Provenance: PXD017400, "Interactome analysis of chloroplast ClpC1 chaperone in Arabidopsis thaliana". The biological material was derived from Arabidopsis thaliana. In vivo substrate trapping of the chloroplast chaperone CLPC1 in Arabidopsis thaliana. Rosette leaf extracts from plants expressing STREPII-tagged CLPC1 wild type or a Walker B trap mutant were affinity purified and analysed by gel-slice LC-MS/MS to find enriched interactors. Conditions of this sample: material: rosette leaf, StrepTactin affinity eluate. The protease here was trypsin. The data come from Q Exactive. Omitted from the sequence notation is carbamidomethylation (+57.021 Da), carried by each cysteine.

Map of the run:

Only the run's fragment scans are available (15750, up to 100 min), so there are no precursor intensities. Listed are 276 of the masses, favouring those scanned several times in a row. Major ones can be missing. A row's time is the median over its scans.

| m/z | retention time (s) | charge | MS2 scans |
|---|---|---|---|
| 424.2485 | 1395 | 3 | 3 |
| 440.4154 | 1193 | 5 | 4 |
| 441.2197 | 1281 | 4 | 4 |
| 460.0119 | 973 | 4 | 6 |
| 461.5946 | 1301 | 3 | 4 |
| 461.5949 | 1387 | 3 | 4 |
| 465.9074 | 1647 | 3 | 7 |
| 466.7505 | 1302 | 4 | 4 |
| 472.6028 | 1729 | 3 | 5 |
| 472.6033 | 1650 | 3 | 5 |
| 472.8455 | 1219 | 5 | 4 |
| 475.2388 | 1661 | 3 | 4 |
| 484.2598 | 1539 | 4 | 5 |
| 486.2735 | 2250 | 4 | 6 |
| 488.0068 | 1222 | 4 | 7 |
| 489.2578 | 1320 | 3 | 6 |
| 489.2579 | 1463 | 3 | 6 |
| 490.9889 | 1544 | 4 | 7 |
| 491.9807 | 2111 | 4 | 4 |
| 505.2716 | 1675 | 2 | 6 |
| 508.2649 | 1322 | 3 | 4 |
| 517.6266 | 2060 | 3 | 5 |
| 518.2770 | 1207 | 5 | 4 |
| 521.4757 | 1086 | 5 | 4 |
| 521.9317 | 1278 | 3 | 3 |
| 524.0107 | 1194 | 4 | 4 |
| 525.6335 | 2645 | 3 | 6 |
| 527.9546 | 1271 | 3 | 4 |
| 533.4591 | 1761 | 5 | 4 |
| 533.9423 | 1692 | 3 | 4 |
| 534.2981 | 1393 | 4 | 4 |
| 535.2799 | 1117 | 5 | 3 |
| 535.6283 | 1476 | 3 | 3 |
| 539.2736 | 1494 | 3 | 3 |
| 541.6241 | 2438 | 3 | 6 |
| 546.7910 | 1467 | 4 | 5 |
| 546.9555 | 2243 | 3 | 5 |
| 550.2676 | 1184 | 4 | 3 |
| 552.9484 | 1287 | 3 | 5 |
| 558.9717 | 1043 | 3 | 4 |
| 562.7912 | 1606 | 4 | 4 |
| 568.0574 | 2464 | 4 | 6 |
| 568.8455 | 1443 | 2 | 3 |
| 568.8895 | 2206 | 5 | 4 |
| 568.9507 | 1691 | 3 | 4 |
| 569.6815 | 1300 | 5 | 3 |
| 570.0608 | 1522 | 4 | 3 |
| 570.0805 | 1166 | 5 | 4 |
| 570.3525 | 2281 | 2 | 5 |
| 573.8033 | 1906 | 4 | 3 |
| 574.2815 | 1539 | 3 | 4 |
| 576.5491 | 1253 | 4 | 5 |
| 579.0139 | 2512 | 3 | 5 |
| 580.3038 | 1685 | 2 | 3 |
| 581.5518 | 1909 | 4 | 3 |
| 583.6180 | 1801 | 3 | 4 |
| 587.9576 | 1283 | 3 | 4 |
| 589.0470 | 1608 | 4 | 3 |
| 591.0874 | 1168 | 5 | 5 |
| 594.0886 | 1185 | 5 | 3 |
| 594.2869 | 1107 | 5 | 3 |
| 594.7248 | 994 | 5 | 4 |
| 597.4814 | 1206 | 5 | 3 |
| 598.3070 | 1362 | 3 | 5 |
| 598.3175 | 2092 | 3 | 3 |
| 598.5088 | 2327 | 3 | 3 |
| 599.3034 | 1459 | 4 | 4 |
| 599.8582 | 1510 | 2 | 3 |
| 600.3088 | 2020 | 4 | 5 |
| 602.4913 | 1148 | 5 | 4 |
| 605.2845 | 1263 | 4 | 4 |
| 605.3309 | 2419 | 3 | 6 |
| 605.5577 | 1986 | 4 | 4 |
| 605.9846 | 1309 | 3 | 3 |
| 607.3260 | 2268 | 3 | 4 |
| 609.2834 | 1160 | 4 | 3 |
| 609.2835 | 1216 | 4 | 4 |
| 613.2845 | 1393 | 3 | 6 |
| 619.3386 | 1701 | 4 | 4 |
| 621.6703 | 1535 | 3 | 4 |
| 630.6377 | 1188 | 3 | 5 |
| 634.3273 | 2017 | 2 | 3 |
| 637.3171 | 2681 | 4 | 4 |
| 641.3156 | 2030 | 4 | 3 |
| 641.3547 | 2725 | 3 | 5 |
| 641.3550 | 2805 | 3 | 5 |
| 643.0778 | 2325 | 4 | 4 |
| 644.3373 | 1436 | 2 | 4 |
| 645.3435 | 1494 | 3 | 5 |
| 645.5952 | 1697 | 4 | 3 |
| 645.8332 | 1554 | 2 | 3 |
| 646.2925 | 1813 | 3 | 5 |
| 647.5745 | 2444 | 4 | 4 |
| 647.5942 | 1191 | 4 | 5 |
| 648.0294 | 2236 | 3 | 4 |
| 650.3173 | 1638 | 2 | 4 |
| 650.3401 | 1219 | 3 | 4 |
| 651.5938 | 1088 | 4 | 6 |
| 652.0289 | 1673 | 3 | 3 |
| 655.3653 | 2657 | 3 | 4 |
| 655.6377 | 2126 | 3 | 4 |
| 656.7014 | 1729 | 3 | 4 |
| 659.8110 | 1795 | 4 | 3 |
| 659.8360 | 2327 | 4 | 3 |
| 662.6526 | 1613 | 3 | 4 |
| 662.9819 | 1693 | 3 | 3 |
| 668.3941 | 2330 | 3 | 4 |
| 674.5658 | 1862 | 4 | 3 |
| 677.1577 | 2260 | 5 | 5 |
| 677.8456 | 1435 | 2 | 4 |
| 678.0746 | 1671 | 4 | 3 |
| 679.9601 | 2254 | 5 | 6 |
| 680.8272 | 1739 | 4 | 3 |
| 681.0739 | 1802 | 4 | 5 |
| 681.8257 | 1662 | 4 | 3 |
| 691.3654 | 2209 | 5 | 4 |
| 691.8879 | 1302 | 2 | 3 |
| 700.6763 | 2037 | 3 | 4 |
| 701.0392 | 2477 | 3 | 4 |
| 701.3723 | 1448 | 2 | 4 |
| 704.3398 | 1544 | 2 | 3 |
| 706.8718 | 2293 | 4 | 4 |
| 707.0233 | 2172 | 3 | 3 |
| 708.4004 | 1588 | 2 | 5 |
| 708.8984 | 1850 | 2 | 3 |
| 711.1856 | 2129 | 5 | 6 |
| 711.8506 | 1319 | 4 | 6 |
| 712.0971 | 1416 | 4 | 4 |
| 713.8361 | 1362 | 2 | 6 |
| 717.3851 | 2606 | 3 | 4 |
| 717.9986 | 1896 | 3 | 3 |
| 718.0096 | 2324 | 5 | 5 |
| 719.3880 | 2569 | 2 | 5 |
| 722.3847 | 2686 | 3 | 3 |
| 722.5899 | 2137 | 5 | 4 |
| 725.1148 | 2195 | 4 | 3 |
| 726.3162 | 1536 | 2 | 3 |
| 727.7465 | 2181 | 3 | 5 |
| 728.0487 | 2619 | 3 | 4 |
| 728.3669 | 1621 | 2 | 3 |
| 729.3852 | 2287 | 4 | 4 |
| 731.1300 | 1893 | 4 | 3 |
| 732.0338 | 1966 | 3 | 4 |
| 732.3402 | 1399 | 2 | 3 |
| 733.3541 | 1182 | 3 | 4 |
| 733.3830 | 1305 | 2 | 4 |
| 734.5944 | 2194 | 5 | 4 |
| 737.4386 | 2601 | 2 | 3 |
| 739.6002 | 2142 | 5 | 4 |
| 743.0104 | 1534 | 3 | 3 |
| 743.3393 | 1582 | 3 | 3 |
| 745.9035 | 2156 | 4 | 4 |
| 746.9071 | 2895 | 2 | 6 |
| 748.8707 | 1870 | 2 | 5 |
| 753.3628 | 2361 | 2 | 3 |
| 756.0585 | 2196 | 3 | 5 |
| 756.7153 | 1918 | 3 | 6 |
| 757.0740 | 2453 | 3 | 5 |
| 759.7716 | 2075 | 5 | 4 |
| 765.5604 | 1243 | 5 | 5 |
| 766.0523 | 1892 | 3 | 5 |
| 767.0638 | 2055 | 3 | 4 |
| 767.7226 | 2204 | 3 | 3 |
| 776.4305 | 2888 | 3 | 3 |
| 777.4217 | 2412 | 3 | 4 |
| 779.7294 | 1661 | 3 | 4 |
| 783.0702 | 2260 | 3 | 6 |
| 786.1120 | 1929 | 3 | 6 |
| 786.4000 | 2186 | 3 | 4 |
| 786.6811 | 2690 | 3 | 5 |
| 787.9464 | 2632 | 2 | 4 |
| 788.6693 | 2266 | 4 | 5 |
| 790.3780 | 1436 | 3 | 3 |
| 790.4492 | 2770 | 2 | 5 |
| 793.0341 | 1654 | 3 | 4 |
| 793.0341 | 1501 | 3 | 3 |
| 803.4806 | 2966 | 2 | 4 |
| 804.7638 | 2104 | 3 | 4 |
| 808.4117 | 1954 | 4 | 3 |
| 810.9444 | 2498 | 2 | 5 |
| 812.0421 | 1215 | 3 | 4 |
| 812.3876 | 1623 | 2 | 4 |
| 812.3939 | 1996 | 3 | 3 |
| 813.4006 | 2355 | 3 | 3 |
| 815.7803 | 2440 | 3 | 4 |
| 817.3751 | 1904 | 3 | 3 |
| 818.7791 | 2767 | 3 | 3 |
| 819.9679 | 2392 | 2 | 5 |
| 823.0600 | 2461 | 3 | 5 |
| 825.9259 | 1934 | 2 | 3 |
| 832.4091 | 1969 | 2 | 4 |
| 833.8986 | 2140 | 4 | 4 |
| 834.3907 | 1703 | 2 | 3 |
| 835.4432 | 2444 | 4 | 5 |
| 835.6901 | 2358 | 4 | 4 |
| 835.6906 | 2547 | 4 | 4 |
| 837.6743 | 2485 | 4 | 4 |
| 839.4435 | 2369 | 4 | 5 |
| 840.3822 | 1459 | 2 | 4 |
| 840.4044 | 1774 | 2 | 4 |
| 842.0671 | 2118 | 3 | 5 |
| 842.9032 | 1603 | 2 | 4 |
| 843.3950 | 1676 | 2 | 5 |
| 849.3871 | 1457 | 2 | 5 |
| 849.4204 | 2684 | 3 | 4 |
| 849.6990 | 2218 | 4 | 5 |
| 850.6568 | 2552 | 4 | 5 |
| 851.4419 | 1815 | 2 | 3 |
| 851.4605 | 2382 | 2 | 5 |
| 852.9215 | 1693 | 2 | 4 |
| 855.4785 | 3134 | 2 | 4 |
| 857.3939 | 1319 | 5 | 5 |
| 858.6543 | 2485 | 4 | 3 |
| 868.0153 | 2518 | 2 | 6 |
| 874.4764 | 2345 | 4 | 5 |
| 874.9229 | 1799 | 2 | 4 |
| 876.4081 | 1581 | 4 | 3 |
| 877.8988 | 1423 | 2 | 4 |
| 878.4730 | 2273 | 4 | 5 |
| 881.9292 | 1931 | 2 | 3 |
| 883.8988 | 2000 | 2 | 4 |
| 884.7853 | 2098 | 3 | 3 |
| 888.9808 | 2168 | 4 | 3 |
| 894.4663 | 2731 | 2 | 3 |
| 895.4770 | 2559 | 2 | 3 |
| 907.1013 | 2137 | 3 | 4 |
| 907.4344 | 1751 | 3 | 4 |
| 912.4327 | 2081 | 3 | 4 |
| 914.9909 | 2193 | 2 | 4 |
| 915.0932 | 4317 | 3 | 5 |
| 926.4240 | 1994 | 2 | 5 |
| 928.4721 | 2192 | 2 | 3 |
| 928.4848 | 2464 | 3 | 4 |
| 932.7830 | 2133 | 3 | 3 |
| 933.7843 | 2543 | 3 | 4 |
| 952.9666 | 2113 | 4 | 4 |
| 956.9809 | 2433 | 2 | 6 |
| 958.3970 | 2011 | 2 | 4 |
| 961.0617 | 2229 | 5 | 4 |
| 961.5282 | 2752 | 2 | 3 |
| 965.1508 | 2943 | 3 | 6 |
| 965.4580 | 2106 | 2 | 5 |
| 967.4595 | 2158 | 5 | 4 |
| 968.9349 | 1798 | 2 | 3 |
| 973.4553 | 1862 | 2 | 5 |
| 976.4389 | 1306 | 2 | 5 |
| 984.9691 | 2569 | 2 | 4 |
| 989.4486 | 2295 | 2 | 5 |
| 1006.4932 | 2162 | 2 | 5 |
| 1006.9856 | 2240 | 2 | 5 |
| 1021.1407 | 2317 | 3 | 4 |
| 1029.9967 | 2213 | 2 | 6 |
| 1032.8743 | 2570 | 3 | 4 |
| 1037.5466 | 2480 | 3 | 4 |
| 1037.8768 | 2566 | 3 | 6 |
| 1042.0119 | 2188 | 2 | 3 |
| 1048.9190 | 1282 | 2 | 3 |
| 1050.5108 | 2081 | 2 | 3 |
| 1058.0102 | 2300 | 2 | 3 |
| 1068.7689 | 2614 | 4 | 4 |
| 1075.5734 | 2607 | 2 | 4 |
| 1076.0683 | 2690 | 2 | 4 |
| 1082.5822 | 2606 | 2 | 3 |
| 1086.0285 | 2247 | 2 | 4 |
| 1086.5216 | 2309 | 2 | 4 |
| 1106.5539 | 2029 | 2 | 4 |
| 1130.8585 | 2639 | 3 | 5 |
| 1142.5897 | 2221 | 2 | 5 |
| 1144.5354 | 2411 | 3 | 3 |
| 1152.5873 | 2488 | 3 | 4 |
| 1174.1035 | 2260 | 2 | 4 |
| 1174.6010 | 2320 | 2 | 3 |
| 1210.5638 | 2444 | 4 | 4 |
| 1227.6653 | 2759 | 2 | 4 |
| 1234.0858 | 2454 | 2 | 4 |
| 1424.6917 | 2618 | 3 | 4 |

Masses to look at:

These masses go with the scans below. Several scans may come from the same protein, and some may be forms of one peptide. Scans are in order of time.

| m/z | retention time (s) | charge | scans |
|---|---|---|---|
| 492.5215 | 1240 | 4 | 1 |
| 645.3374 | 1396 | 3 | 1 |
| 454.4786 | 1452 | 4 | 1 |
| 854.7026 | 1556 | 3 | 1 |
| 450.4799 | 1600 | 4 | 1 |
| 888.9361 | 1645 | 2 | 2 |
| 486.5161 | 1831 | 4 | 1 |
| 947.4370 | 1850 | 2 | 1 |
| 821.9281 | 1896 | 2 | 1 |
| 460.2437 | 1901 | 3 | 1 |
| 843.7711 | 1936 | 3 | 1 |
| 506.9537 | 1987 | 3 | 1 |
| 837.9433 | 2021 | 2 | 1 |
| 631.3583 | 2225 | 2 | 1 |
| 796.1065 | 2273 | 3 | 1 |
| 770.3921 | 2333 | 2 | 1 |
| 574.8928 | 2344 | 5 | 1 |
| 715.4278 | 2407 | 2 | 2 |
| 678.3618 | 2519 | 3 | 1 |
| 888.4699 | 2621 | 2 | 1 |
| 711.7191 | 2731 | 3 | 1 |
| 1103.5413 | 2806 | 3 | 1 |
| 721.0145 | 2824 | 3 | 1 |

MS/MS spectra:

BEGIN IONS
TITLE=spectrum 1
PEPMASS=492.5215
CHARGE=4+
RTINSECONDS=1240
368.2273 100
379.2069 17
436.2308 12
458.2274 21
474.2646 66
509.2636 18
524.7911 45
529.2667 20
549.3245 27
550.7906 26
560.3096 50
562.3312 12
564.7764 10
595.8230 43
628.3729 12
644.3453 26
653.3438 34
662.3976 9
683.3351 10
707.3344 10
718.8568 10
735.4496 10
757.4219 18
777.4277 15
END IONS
Best candidate: LHQLGLDAATPDHGPIRR (good, 90%)
From: Probable bifunctional methylthioribulose-1-phosphate dehydratase/enolase-phosphatase E1 (At5g53850, Q9FN41)
Peak assignments:
mz,ion
368.23,y6++
379.21,b3+
436.23,internal HQLG
474.26,y8++
524.79,y9++
549.32,b5+
550.79,b11-NH3++
560.31,y10++
595.82,y11++
644.35,y12-H2O++
653.34,y12++
662.40,b6+
735.45,y6+
777.43,b7+

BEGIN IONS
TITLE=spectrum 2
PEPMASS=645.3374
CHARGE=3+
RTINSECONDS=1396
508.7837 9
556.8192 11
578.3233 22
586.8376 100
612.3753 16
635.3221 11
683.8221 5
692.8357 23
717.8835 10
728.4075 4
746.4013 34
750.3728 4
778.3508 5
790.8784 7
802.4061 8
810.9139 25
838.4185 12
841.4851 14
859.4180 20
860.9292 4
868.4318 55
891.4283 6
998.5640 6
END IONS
Best candidate: VVDEGFDPSYGARPLRR (good, 90%)
From: Chaperone protein ClpC2, chloroplastic (CLPC2, Q9SXJ7)
Peak assignments:
mz,ion
578.32,y10-NH3++
586.84,y10++
717.88,y12++
746.40,y13++
802.41,b15++
810.91,y14++
859.42,y15-H2O++
868.43,y15++

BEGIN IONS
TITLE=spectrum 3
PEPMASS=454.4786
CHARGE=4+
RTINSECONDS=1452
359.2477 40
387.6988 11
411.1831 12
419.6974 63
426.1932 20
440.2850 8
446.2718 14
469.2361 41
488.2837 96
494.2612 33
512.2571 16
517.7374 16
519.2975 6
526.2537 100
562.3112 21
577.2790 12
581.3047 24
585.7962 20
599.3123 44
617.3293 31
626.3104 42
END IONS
Best candidate: KM(+15.99)NVHPDVNFEELAR (good, 90%)
From: 26S proteasome regulatory subunit 6A homolog A (RPT5A, Q9SEI2)
Peak assignments:
mz,ion
411.18,b7-NH3++
419.70,b7++
469.24,b8++
488.28,y4+
517.74,b9-NH3++
526.25,b9++
562.31,b5-CH4SO+
599.31,y5-H2O+
617.33,y5+
626.31,b5+

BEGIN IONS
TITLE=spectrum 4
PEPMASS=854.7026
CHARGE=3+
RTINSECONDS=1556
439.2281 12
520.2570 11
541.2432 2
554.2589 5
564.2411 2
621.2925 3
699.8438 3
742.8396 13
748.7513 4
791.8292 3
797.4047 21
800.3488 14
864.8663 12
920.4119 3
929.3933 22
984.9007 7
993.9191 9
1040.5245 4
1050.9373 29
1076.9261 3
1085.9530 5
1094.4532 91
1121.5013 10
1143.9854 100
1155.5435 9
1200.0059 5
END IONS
Best candidate: FQVSNEEEDNESDTRIDDYTR (firm, 99%)
From: Tetratricopeptide repeat (TPR)-like superfamily protein (AN1_LOCUS788, A0A654E7I3)
Peak assignments:
mz,ion
439.23,y3+
520.26,y8++
554.26,y4+
621.29,y10++
742.84,y12++
791.83,y13-NH3++
800.35,y13++
864.87,y14++
929.39,y15++
984.90,y16-H2O++
993.92,y16++
1050.94,y17++
1085.95,y18-NH3++
1094.45,y18++
1143.99,b19++

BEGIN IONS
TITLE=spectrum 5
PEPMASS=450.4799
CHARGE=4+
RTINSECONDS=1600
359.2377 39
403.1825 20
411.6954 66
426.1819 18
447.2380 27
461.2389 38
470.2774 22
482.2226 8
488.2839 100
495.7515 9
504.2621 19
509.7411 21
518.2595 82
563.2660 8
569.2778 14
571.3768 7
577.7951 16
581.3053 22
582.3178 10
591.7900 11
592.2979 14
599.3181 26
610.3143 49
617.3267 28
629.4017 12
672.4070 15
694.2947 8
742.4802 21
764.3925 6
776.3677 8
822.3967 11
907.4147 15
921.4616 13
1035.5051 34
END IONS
Compared with scan 3, this peptide measures about 15.99 Da lighter. Recurring here: scan 3's y4+ and y5+. Shifted by that mass, divided by the ion's charge: that scan's b5+ to 610.31, b7++ to 411.70, b8++ to 461.24, b9++ to 518.26.
Best candidate: KMNVHPDVNFEELAR (firm, 99%)
From: 26S proteasome regulatory subunit 6A homolog A (RPT5A, Q9SEI2)
Peak assignments:
mz,ion
359.24,y3+
403.18,b7-NH3++
411.70,b7++
461.24,b8++
470.28,y4-H2O+
482.22,internal MNVH
488.28,y4+
509.74,b9-NH3++
518.26,b9++
582.32,a5+
591.79,b10++
592.30,b5-H2O+
599.32,y5-H2O+
610.31,b5+
617.33,y5+
764.39,y6+
822.40,b7+
921.46,b8+
1035.51,b9+

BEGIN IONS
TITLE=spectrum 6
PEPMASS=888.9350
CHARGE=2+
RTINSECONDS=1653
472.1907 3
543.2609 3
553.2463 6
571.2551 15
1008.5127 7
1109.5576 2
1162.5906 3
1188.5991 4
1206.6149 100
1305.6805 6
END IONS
Best candidate: unknown

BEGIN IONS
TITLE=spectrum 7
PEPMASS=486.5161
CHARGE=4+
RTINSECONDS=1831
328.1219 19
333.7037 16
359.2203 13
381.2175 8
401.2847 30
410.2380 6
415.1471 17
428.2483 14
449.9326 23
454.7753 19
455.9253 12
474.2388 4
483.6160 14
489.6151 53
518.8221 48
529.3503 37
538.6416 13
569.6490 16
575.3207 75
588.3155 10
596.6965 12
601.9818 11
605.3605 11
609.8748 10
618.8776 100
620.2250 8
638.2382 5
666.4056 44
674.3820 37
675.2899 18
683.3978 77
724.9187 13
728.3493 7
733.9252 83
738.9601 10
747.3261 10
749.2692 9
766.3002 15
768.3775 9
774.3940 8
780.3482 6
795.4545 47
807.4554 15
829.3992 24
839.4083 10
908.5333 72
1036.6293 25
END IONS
Best candidate: SNQFTESLKLEHQLLR (firm, 99%)
From: Protein MAEA homolog (MAEA, Q9M2V9)
Peak assignments:
mz,ion
333.70,y5++
401.28,y3+
454.78,y7++
455.93,y11+++
489.62,y12+++
518.82,y8++
529.35,y4+
538.64,y13+++
609.87,y10-H2O++
618.88,y10++
666.41,y5+
674.38,y11-H2O++
683.40,y11++
724.92,y12-H2O++
733.93,y12++
795.45,y6+
807.46,y13++
908.53,y7+
1036.63,y8+

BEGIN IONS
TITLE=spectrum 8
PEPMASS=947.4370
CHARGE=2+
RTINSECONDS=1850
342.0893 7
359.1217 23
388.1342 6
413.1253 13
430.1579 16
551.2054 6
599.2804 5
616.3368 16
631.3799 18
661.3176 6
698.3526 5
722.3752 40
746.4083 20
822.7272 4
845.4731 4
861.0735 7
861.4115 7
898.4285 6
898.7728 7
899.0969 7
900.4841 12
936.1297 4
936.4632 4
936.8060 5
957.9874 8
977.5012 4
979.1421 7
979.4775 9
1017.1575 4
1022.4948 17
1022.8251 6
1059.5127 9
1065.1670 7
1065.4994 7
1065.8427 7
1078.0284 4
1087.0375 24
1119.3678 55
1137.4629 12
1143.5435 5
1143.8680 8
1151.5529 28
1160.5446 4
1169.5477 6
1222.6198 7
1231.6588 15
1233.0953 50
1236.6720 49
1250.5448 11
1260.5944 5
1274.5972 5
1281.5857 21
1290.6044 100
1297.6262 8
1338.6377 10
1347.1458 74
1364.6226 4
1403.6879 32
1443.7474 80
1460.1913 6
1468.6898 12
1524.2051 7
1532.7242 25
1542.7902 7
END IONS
Best candidate: no reliable match

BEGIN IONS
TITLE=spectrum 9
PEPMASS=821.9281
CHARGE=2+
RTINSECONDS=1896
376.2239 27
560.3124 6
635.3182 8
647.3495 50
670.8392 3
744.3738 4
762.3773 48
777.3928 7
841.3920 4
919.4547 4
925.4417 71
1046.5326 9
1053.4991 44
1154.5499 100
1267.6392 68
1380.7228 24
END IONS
Best candidate: VYILTQYN(+0.98)SASLNR (firm, 99%)
From: Glucose-1-phosphate adenylyltransferase large subunit 1, chloroplastic (ADG2, P55229)
Peak assignments:
mz,ion
376.22,b3+
560.31,y5+
647.35,y6+
744.37,y7-H2O+
762.38,y7+
925.44,y8+
1053.50,y9+
1267.64,y11+
1380.72,y12+

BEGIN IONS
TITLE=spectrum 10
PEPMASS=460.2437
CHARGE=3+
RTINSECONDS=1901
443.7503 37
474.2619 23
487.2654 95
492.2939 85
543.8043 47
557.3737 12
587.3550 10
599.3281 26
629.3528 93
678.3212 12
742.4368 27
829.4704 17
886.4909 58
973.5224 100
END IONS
Best candidate: YELSGSLHGLFR (firm, 99%)
From: Threonine--tRNA ligase, chloroplastic/mitochondrial 2 (EMB2761, F4IFC5)
Peak assignments:
mz,ion
443.75,y8++
487.27,y9++
492.29,y4+
543.80,y10++
599.33,y11-H2O++
629.35,y5+
742.44,y6+
829.47,y7+
886.49,y8+
973.52,y9+

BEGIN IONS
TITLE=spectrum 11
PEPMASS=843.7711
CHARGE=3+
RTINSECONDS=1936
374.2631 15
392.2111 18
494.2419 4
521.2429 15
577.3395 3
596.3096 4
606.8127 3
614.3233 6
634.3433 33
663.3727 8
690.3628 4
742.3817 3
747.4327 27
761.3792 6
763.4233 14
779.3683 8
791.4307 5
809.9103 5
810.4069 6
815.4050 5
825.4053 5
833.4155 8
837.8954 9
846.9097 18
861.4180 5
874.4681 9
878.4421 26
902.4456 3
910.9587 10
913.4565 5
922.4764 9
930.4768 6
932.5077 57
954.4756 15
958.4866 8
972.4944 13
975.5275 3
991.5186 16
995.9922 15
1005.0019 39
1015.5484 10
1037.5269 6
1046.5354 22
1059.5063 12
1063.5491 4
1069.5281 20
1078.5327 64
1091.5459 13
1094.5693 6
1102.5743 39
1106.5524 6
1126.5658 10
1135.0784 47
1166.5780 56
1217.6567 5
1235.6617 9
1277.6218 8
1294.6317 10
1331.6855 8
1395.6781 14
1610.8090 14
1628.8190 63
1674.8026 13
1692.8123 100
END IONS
Best candidate: LFLFTSKPEATQSM(+15.99)GQILESSAK (firm, 99%)
From: PB1 domain-containing protein (AN1_LOCUS7164, A0A654EQW2)
Peak assignments:
mz,ion
392.21,y4+
634.34,y6+
747.43,y7+
837.90,y16-H2O++
846.91,y16++
902.45,y17-NH3++
910.96,y17++
922.48,y18-CH4SO++
932.51,y9+
954.48,y18++
995.99,y19-H2O++
1005.00,y19++
1015.55,y10-CH4SO+
1046.54,y20-CH4SO++
1078.53,y20++
1102.57,y11-CH4SO+
1126.57,y21-NH3++
1135.08,y21++
1166.58,y11+
1217.66,b11-H2O+
1235.66,b11+
1277.62,y12-NH3+
1294.63,y12+
1331.69,y13-CH4SO+
1395.68,y13+
1628.82,y16-CH4SO+
1674.80,y16-H2O+
1692.81,y16+

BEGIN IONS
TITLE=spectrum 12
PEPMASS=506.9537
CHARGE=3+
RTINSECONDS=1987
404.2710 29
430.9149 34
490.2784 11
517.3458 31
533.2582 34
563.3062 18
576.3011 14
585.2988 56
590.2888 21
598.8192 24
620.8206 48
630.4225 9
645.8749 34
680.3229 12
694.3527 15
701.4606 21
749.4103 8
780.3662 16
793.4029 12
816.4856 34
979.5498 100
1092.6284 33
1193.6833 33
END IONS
Best candidate: LDPTIYDALIKEK (firm, 99%)
From: RuvB-like protein 1 (RIN1, Q9FMR9)
Peak assignments:
mz,ion
430.91,y11+++
490.28,y8++
590.29,internal PTIYD
630.42,y5+
645.87,y11++
701.46,y6+
816.49,y7+
979.55,y8+
1092.63,y9+
1193.68,y10+

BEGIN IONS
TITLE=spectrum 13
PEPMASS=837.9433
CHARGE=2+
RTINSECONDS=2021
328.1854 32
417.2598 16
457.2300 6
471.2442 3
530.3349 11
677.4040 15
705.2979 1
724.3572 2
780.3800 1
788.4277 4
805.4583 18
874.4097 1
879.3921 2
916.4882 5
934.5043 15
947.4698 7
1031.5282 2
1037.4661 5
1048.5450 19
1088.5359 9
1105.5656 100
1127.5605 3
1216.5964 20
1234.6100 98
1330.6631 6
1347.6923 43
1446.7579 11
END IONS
Best candidate: not identified

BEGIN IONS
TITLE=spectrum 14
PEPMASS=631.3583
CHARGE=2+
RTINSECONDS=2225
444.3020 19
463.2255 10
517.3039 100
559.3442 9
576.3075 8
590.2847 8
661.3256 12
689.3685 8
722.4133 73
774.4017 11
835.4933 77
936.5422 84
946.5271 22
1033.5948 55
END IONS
Compared with scan 12, this peptide measures about 257.14 Da lighter. Moved by the same mass, divided by the ion's charge: that scan's y7+ to 559.34 (y5+ here), y8+ to 722.41 (y6+ here), y9+ to 835.49 (y7+ here), y10+ to 936.54 (y8+ here), y11++ to 517.30 (y9++ here).
Best candidate: LDPTIYDALIK (firm, 99%)
From: RuvB-like protein 1 (RIN1, Q9FMR9)
Peak assignments:
mz,ion
517.30,y9++
559.34,y5+
590.28,internal PTIYD
722.41,y6+
835.49,y7+
936.54,y8+
1033.59,y9+

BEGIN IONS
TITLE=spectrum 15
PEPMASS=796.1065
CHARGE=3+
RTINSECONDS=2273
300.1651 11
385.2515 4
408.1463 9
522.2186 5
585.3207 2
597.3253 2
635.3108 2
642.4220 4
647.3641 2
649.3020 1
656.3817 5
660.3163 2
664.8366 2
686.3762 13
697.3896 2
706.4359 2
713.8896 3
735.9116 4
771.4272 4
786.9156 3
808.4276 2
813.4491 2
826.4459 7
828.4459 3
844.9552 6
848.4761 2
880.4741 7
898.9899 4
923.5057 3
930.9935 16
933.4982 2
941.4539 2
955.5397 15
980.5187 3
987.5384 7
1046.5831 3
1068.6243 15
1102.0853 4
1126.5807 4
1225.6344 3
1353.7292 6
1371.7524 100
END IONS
Best candidate: AIDILTAM(+15.99)AVPVELTDRDSLVK (good, 90%)
From: T-complex protein 1 subunit delta (CCT4, Q9LV21)
Peak assignments:
mz,ion
686.38,y12++
735.91,y13++
771.43,y14++
844.96,y15++
880.47,y16++
898.99,y17-CH4SO++
930.99,y17++
933.50,y8+
955.54,y18-CH4SO++
987.54,y18++
1046.58,y9+
1353.73,y12-H2O+
1371.75,y12+

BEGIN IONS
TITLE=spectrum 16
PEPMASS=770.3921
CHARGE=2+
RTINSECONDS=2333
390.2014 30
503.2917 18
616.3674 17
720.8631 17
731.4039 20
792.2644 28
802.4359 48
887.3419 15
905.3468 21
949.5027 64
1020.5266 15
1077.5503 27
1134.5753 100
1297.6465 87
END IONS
Best candidate: IEYGGAFADLLNEK (firm, 99%)
From: SAM-dependent MTase RsmB/NOP-type domain-containing protein (Q9LK54)
Peak assignments:
mz,ion
390.20,y3+
503.29,y4+
616.37,y5+
731.40,y6+
802.44,y7+
949.50,y8+
1020.53,y9+
1077.55,y10+
1134.58,y11+
1297.65,y12+

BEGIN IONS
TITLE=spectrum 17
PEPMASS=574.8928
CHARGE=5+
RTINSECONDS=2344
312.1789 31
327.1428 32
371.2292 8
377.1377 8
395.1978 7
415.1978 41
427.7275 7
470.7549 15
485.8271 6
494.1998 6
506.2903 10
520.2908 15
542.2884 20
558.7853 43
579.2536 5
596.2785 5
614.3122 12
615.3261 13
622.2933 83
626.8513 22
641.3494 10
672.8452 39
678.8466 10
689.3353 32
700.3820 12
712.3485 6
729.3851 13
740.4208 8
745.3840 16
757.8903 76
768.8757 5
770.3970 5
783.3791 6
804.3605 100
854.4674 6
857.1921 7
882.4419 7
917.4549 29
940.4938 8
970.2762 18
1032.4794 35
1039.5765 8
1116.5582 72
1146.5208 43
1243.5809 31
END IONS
Best candidate: GLDIPHVAHVVNFDLPNDIDDYVHR (firm, 99%)
From: DEAD-box ATP-dependent RNA helicase 37 (RH37, Q84W89) (or a close relative)
Peak assignments:
mz,ion
312.18,y2+
415.20,y10+++
470.75,b9++
520.29,b10++
542.29,internal PHVAH
615.33,b6-H2O+
622.29,y10++
626.85,b12++
689.34,y5+
700.38,b13++
757.89,b14++
804.36,y6+
917.45,y7+
940.49,b9+
1032.48,y8+
1039.58,b10+
1146.52,y9+
1243.58,y10+

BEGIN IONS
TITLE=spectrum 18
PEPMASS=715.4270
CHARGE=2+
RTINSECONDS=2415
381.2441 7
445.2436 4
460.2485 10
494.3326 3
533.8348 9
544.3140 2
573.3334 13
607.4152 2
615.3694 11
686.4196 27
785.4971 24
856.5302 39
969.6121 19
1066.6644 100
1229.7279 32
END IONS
Best candidate: TVYPLAVILSPTR (firm, 99%)
From: DEAD-box ATP-dependent RNA helicase 37 (RH37, Q84W89)
Peak assignments:
mz,ion
445.24,internal YPLA
460.25,y4+
494.33,internal PLAVI
533.83,y10++
573.33,y5+
607.42,internal PLAVIL
615.37,y11++
686.42,y6+
785.50,y7+
856.53,y8+
969.61,y9+
1066.66,y10+
1229.73,y11+

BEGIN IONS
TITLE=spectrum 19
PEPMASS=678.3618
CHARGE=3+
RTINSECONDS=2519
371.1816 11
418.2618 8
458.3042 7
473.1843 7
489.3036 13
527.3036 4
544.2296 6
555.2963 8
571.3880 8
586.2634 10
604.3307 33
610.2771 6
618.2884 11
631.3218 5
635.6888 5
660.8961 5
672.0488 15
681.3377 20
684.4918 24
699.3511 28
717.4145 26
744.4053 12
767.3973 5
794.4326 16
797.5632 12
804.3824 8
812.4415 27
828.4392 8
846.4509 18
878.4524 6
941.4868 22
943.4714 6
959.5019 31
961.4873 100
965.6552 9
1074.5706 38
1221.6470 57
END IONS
Best candidate: EKAPCIIFIDEIDAIGTK (firm, 99%)
From: 26S proteasome regulatory subunit 6A homolog A (RPT5A, Q9SEI2)
Peak assignments:
mz,ion
418.26,y4+
489.30,y5+
586.26,b5+
604.33,y6+
681.34,b6-H2O+
699.35,b6+
717.41,y7+
794.43,b7-H2O+
812.44,b7+
828.44,y8-H2O+
846.45,y8+
941.49,b8-H2O+
943.47,y9-H2O+
959.50,b8+
961.49,y9+
1074.57,y10+
1221.65,y11+

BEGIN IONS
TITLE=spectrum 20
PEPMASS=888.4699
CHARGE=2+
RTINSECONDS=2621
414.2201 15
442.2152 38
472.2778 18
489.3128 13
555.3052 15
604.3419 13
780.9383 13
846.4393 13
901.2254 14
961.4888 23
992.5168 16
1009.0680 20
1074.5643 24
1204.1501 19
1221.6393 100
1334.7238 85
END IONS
Relative to scan 19, the neutral mass is about 257.14 Da lighter. Shared peaks include that scan's y5+, y6+, y9+, y10+ and y11+. Shifted by that mass: that scan's b6+ to 442.22 (b4+ here), b7+ to 555.31 (b5+ here).
Best candidate: APCIIFIDEIDAIGTK (good, 90%)
From: 26S proteasome regulatory subunit 6A homolog A (RPT5A, Q9SEI2)
Peak assignments:
mz,ion
414.22,a4+
442.22,b4+
472.28,y5-NH3+
489.31,y5+
555.31,b5+
604.34,y6+
961.49,y9+
1074.56,y10+
1221.64,y11+
1334.72,y12+

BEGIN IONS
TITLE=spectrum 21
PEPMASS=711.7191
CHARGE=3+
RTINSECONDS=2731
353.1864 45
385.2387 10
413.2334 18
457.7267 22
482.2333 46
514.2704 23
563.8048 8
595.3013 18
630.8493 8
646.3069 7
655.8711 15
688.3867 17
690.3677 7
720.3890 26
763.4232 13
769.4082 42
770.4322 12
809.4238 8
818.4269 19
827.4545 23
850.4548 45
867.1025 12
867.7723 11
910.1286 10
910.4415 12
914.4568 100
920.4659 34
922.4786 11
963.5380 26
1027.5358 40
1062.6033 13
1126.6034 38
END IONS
Best candidate: (-17.03)-QIQELVEAIVLPM(+15.99)THKER (good, 90%)
From: 26S proteasome regulatory subunit 6A homolog A (RPT5A, Q9SEI2)
Peak assignments:
mz,ion
353.19,b3+
457.73,y7++
482.23,b4+
514.27,y8++
563.80,y9++
595.30,b5+
655.87,y11++
688.39,y12-CH4SO++
720.39,y12++
850.45,y7-CH4SO+
914.46,y7+
963.54,y8-CH4SO+
1027.54,y8+
1062.60,y9-CH4SO+
1126.60,y9+

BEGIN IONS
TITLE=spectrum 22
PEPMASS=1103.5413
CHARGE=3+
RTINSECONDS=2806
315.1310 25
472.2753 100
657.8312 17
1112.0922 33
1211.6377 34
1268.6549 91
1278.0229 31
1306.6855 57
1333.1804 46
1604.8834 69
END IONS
Best candidate: AENEAEEGGPTVTESDIQ(+0.98)HIVATWTGIPVEK (speculative, 20%) or AENEAEEGGPTVTESDIQHIVATWTGIPVEK picked at isotope +1 (speculative, 20%)
Either deamidation, or the instrument picked a heavier isotope.
From: Chaperone protein ClpC2, chloroplastic (CLPC2, Q9SXJ7), if the peptide is right
Peak assignments under the best match:
mz,ion
315.13,b3+
472.28,y4+
1211.64,y22++
1268.65,y24++
1333.18,y25++

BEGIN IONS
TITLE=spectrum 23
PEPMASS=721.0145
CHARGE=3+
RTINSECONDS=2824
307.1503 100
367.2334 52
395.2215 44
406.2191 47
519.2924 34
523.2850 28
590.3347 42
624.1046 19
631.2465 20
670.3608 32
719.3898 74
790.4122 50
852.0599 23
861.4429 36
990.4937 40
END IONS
Best candidate: (-17.03)-QALVQFENEEEAAEALVCK (firm, 99%)
From: Polypyrimidine tract-binding protein homolog 3 (At1g43190, Q6ICX4)
Peak assignments:
mz,ion
367.23,a4+
395.22,b4+
406.22,y3+
519.29,y4+
523.29,b5+
590.33,y5+
670.36,b6+
719.39,y6+
790.41,y7+
861.44,y8+
990.49,y9+

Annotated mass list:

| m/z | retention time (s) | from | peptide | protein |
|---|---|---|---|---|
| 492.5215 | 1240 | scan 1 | LHQLGLDAATPDHGPIRR | At5g53850 |
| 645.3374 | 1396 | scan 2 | VVDEGFDPSYGARPLRR | CLPC2 |
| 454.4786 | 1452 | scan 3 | KM(+15.99)NVHPDVNFEELAR | RPT5A |
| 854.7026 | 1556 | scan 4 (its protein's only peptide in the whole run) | FQVSNEEEDNESDTRIDDYTR | Tetratricopeptide repeat (TPR)-like superfamily protein (A0A654E7I3) (rests on one peptide) |
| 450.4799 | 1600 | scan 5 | KMNVHPDVNFEELAR | RPT5A |
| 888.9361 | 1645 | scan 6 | unknown | - |
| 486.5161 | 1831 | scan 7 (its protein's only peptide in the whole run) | SNQFTESLKLEHQLLR | MAEA (rests on one peptide) |
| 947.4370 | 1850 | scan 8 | unknown | - |
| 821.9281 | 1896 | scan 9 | VYILTQYN(+0.98)SASLNR | ADG2 |
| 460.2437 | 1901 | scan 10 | YELSGSLHGLFR | EMB2761 |
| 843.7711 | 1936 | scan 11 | LFLFTSKPEATQSM(+15.99)GQILESSAK | PB1 domain-containing protein (A0A654EQW2) |
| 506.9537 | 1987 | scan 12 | LDPTIYDALIKEK | RIN1 |
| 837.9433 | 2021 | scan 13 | unknown | - |
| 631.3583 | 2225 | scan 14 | LDPTIYDALIK | RIN1 |
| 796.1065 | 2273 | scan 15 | AIDILTAM(+15.99)AVPVELTDRDSLVK | CCT4 |
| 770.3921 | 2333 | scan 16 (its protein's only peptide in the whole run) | IEYGGAFADLLNEK | SAM-dependent MTase RsmB/NOP-type domain-containing protein (Q9LK54) (rests on one peptide) |
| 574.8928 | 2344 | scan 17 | GLDIPHVAHVVNFDLPNDIDDYVHR | RH37 (or a close relative) |
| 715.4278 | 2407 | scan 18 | TVYPLAVILSPTR | RH37 |
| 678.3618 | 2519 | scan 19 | EKAPCIIFIDEIDAIGTK | RPT5A |
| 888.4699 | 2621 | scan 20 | APCIIFIDEIDAIGTK | RPT5A |
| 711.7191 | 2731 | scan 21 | (-17.03)-QIQELVEAIVLPM(+15.99)THKER | RPT5A |
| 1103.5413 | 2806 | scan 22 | AENEAEEGGPTVTESDIQ(+0.98)HIVATWTGIPVEK (only a guess) | CLPC2, if the peptide is right |
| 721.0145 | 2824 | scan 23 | (-17.03)-QALVQFENEEEAAEALVCK | At1g43190 |

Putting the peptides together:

- Scans 3, 5, 19, 20 and 21: 4 peptides of 26S proteasome regulatory subunit 6A homolog A (RPT5A, Q9SEI2). These scans cover residues 179-196, 262-279 and 357-371 of its 424 residues.
- Scans 12 and 14: 2 peptides of RuvB-like protein 1 (RIN1, Q9FMR9). These scans cover residues 175-187 of its 458 residues.
- Scans 17 and 18: 2 peptides of DEAD-box ATP-dependent RNA helicase 37 (RH37, Q84W89). These scans cover residues 235-247 and 481-505 of its 633 residues. 1 of the peptides could also come from a close relative.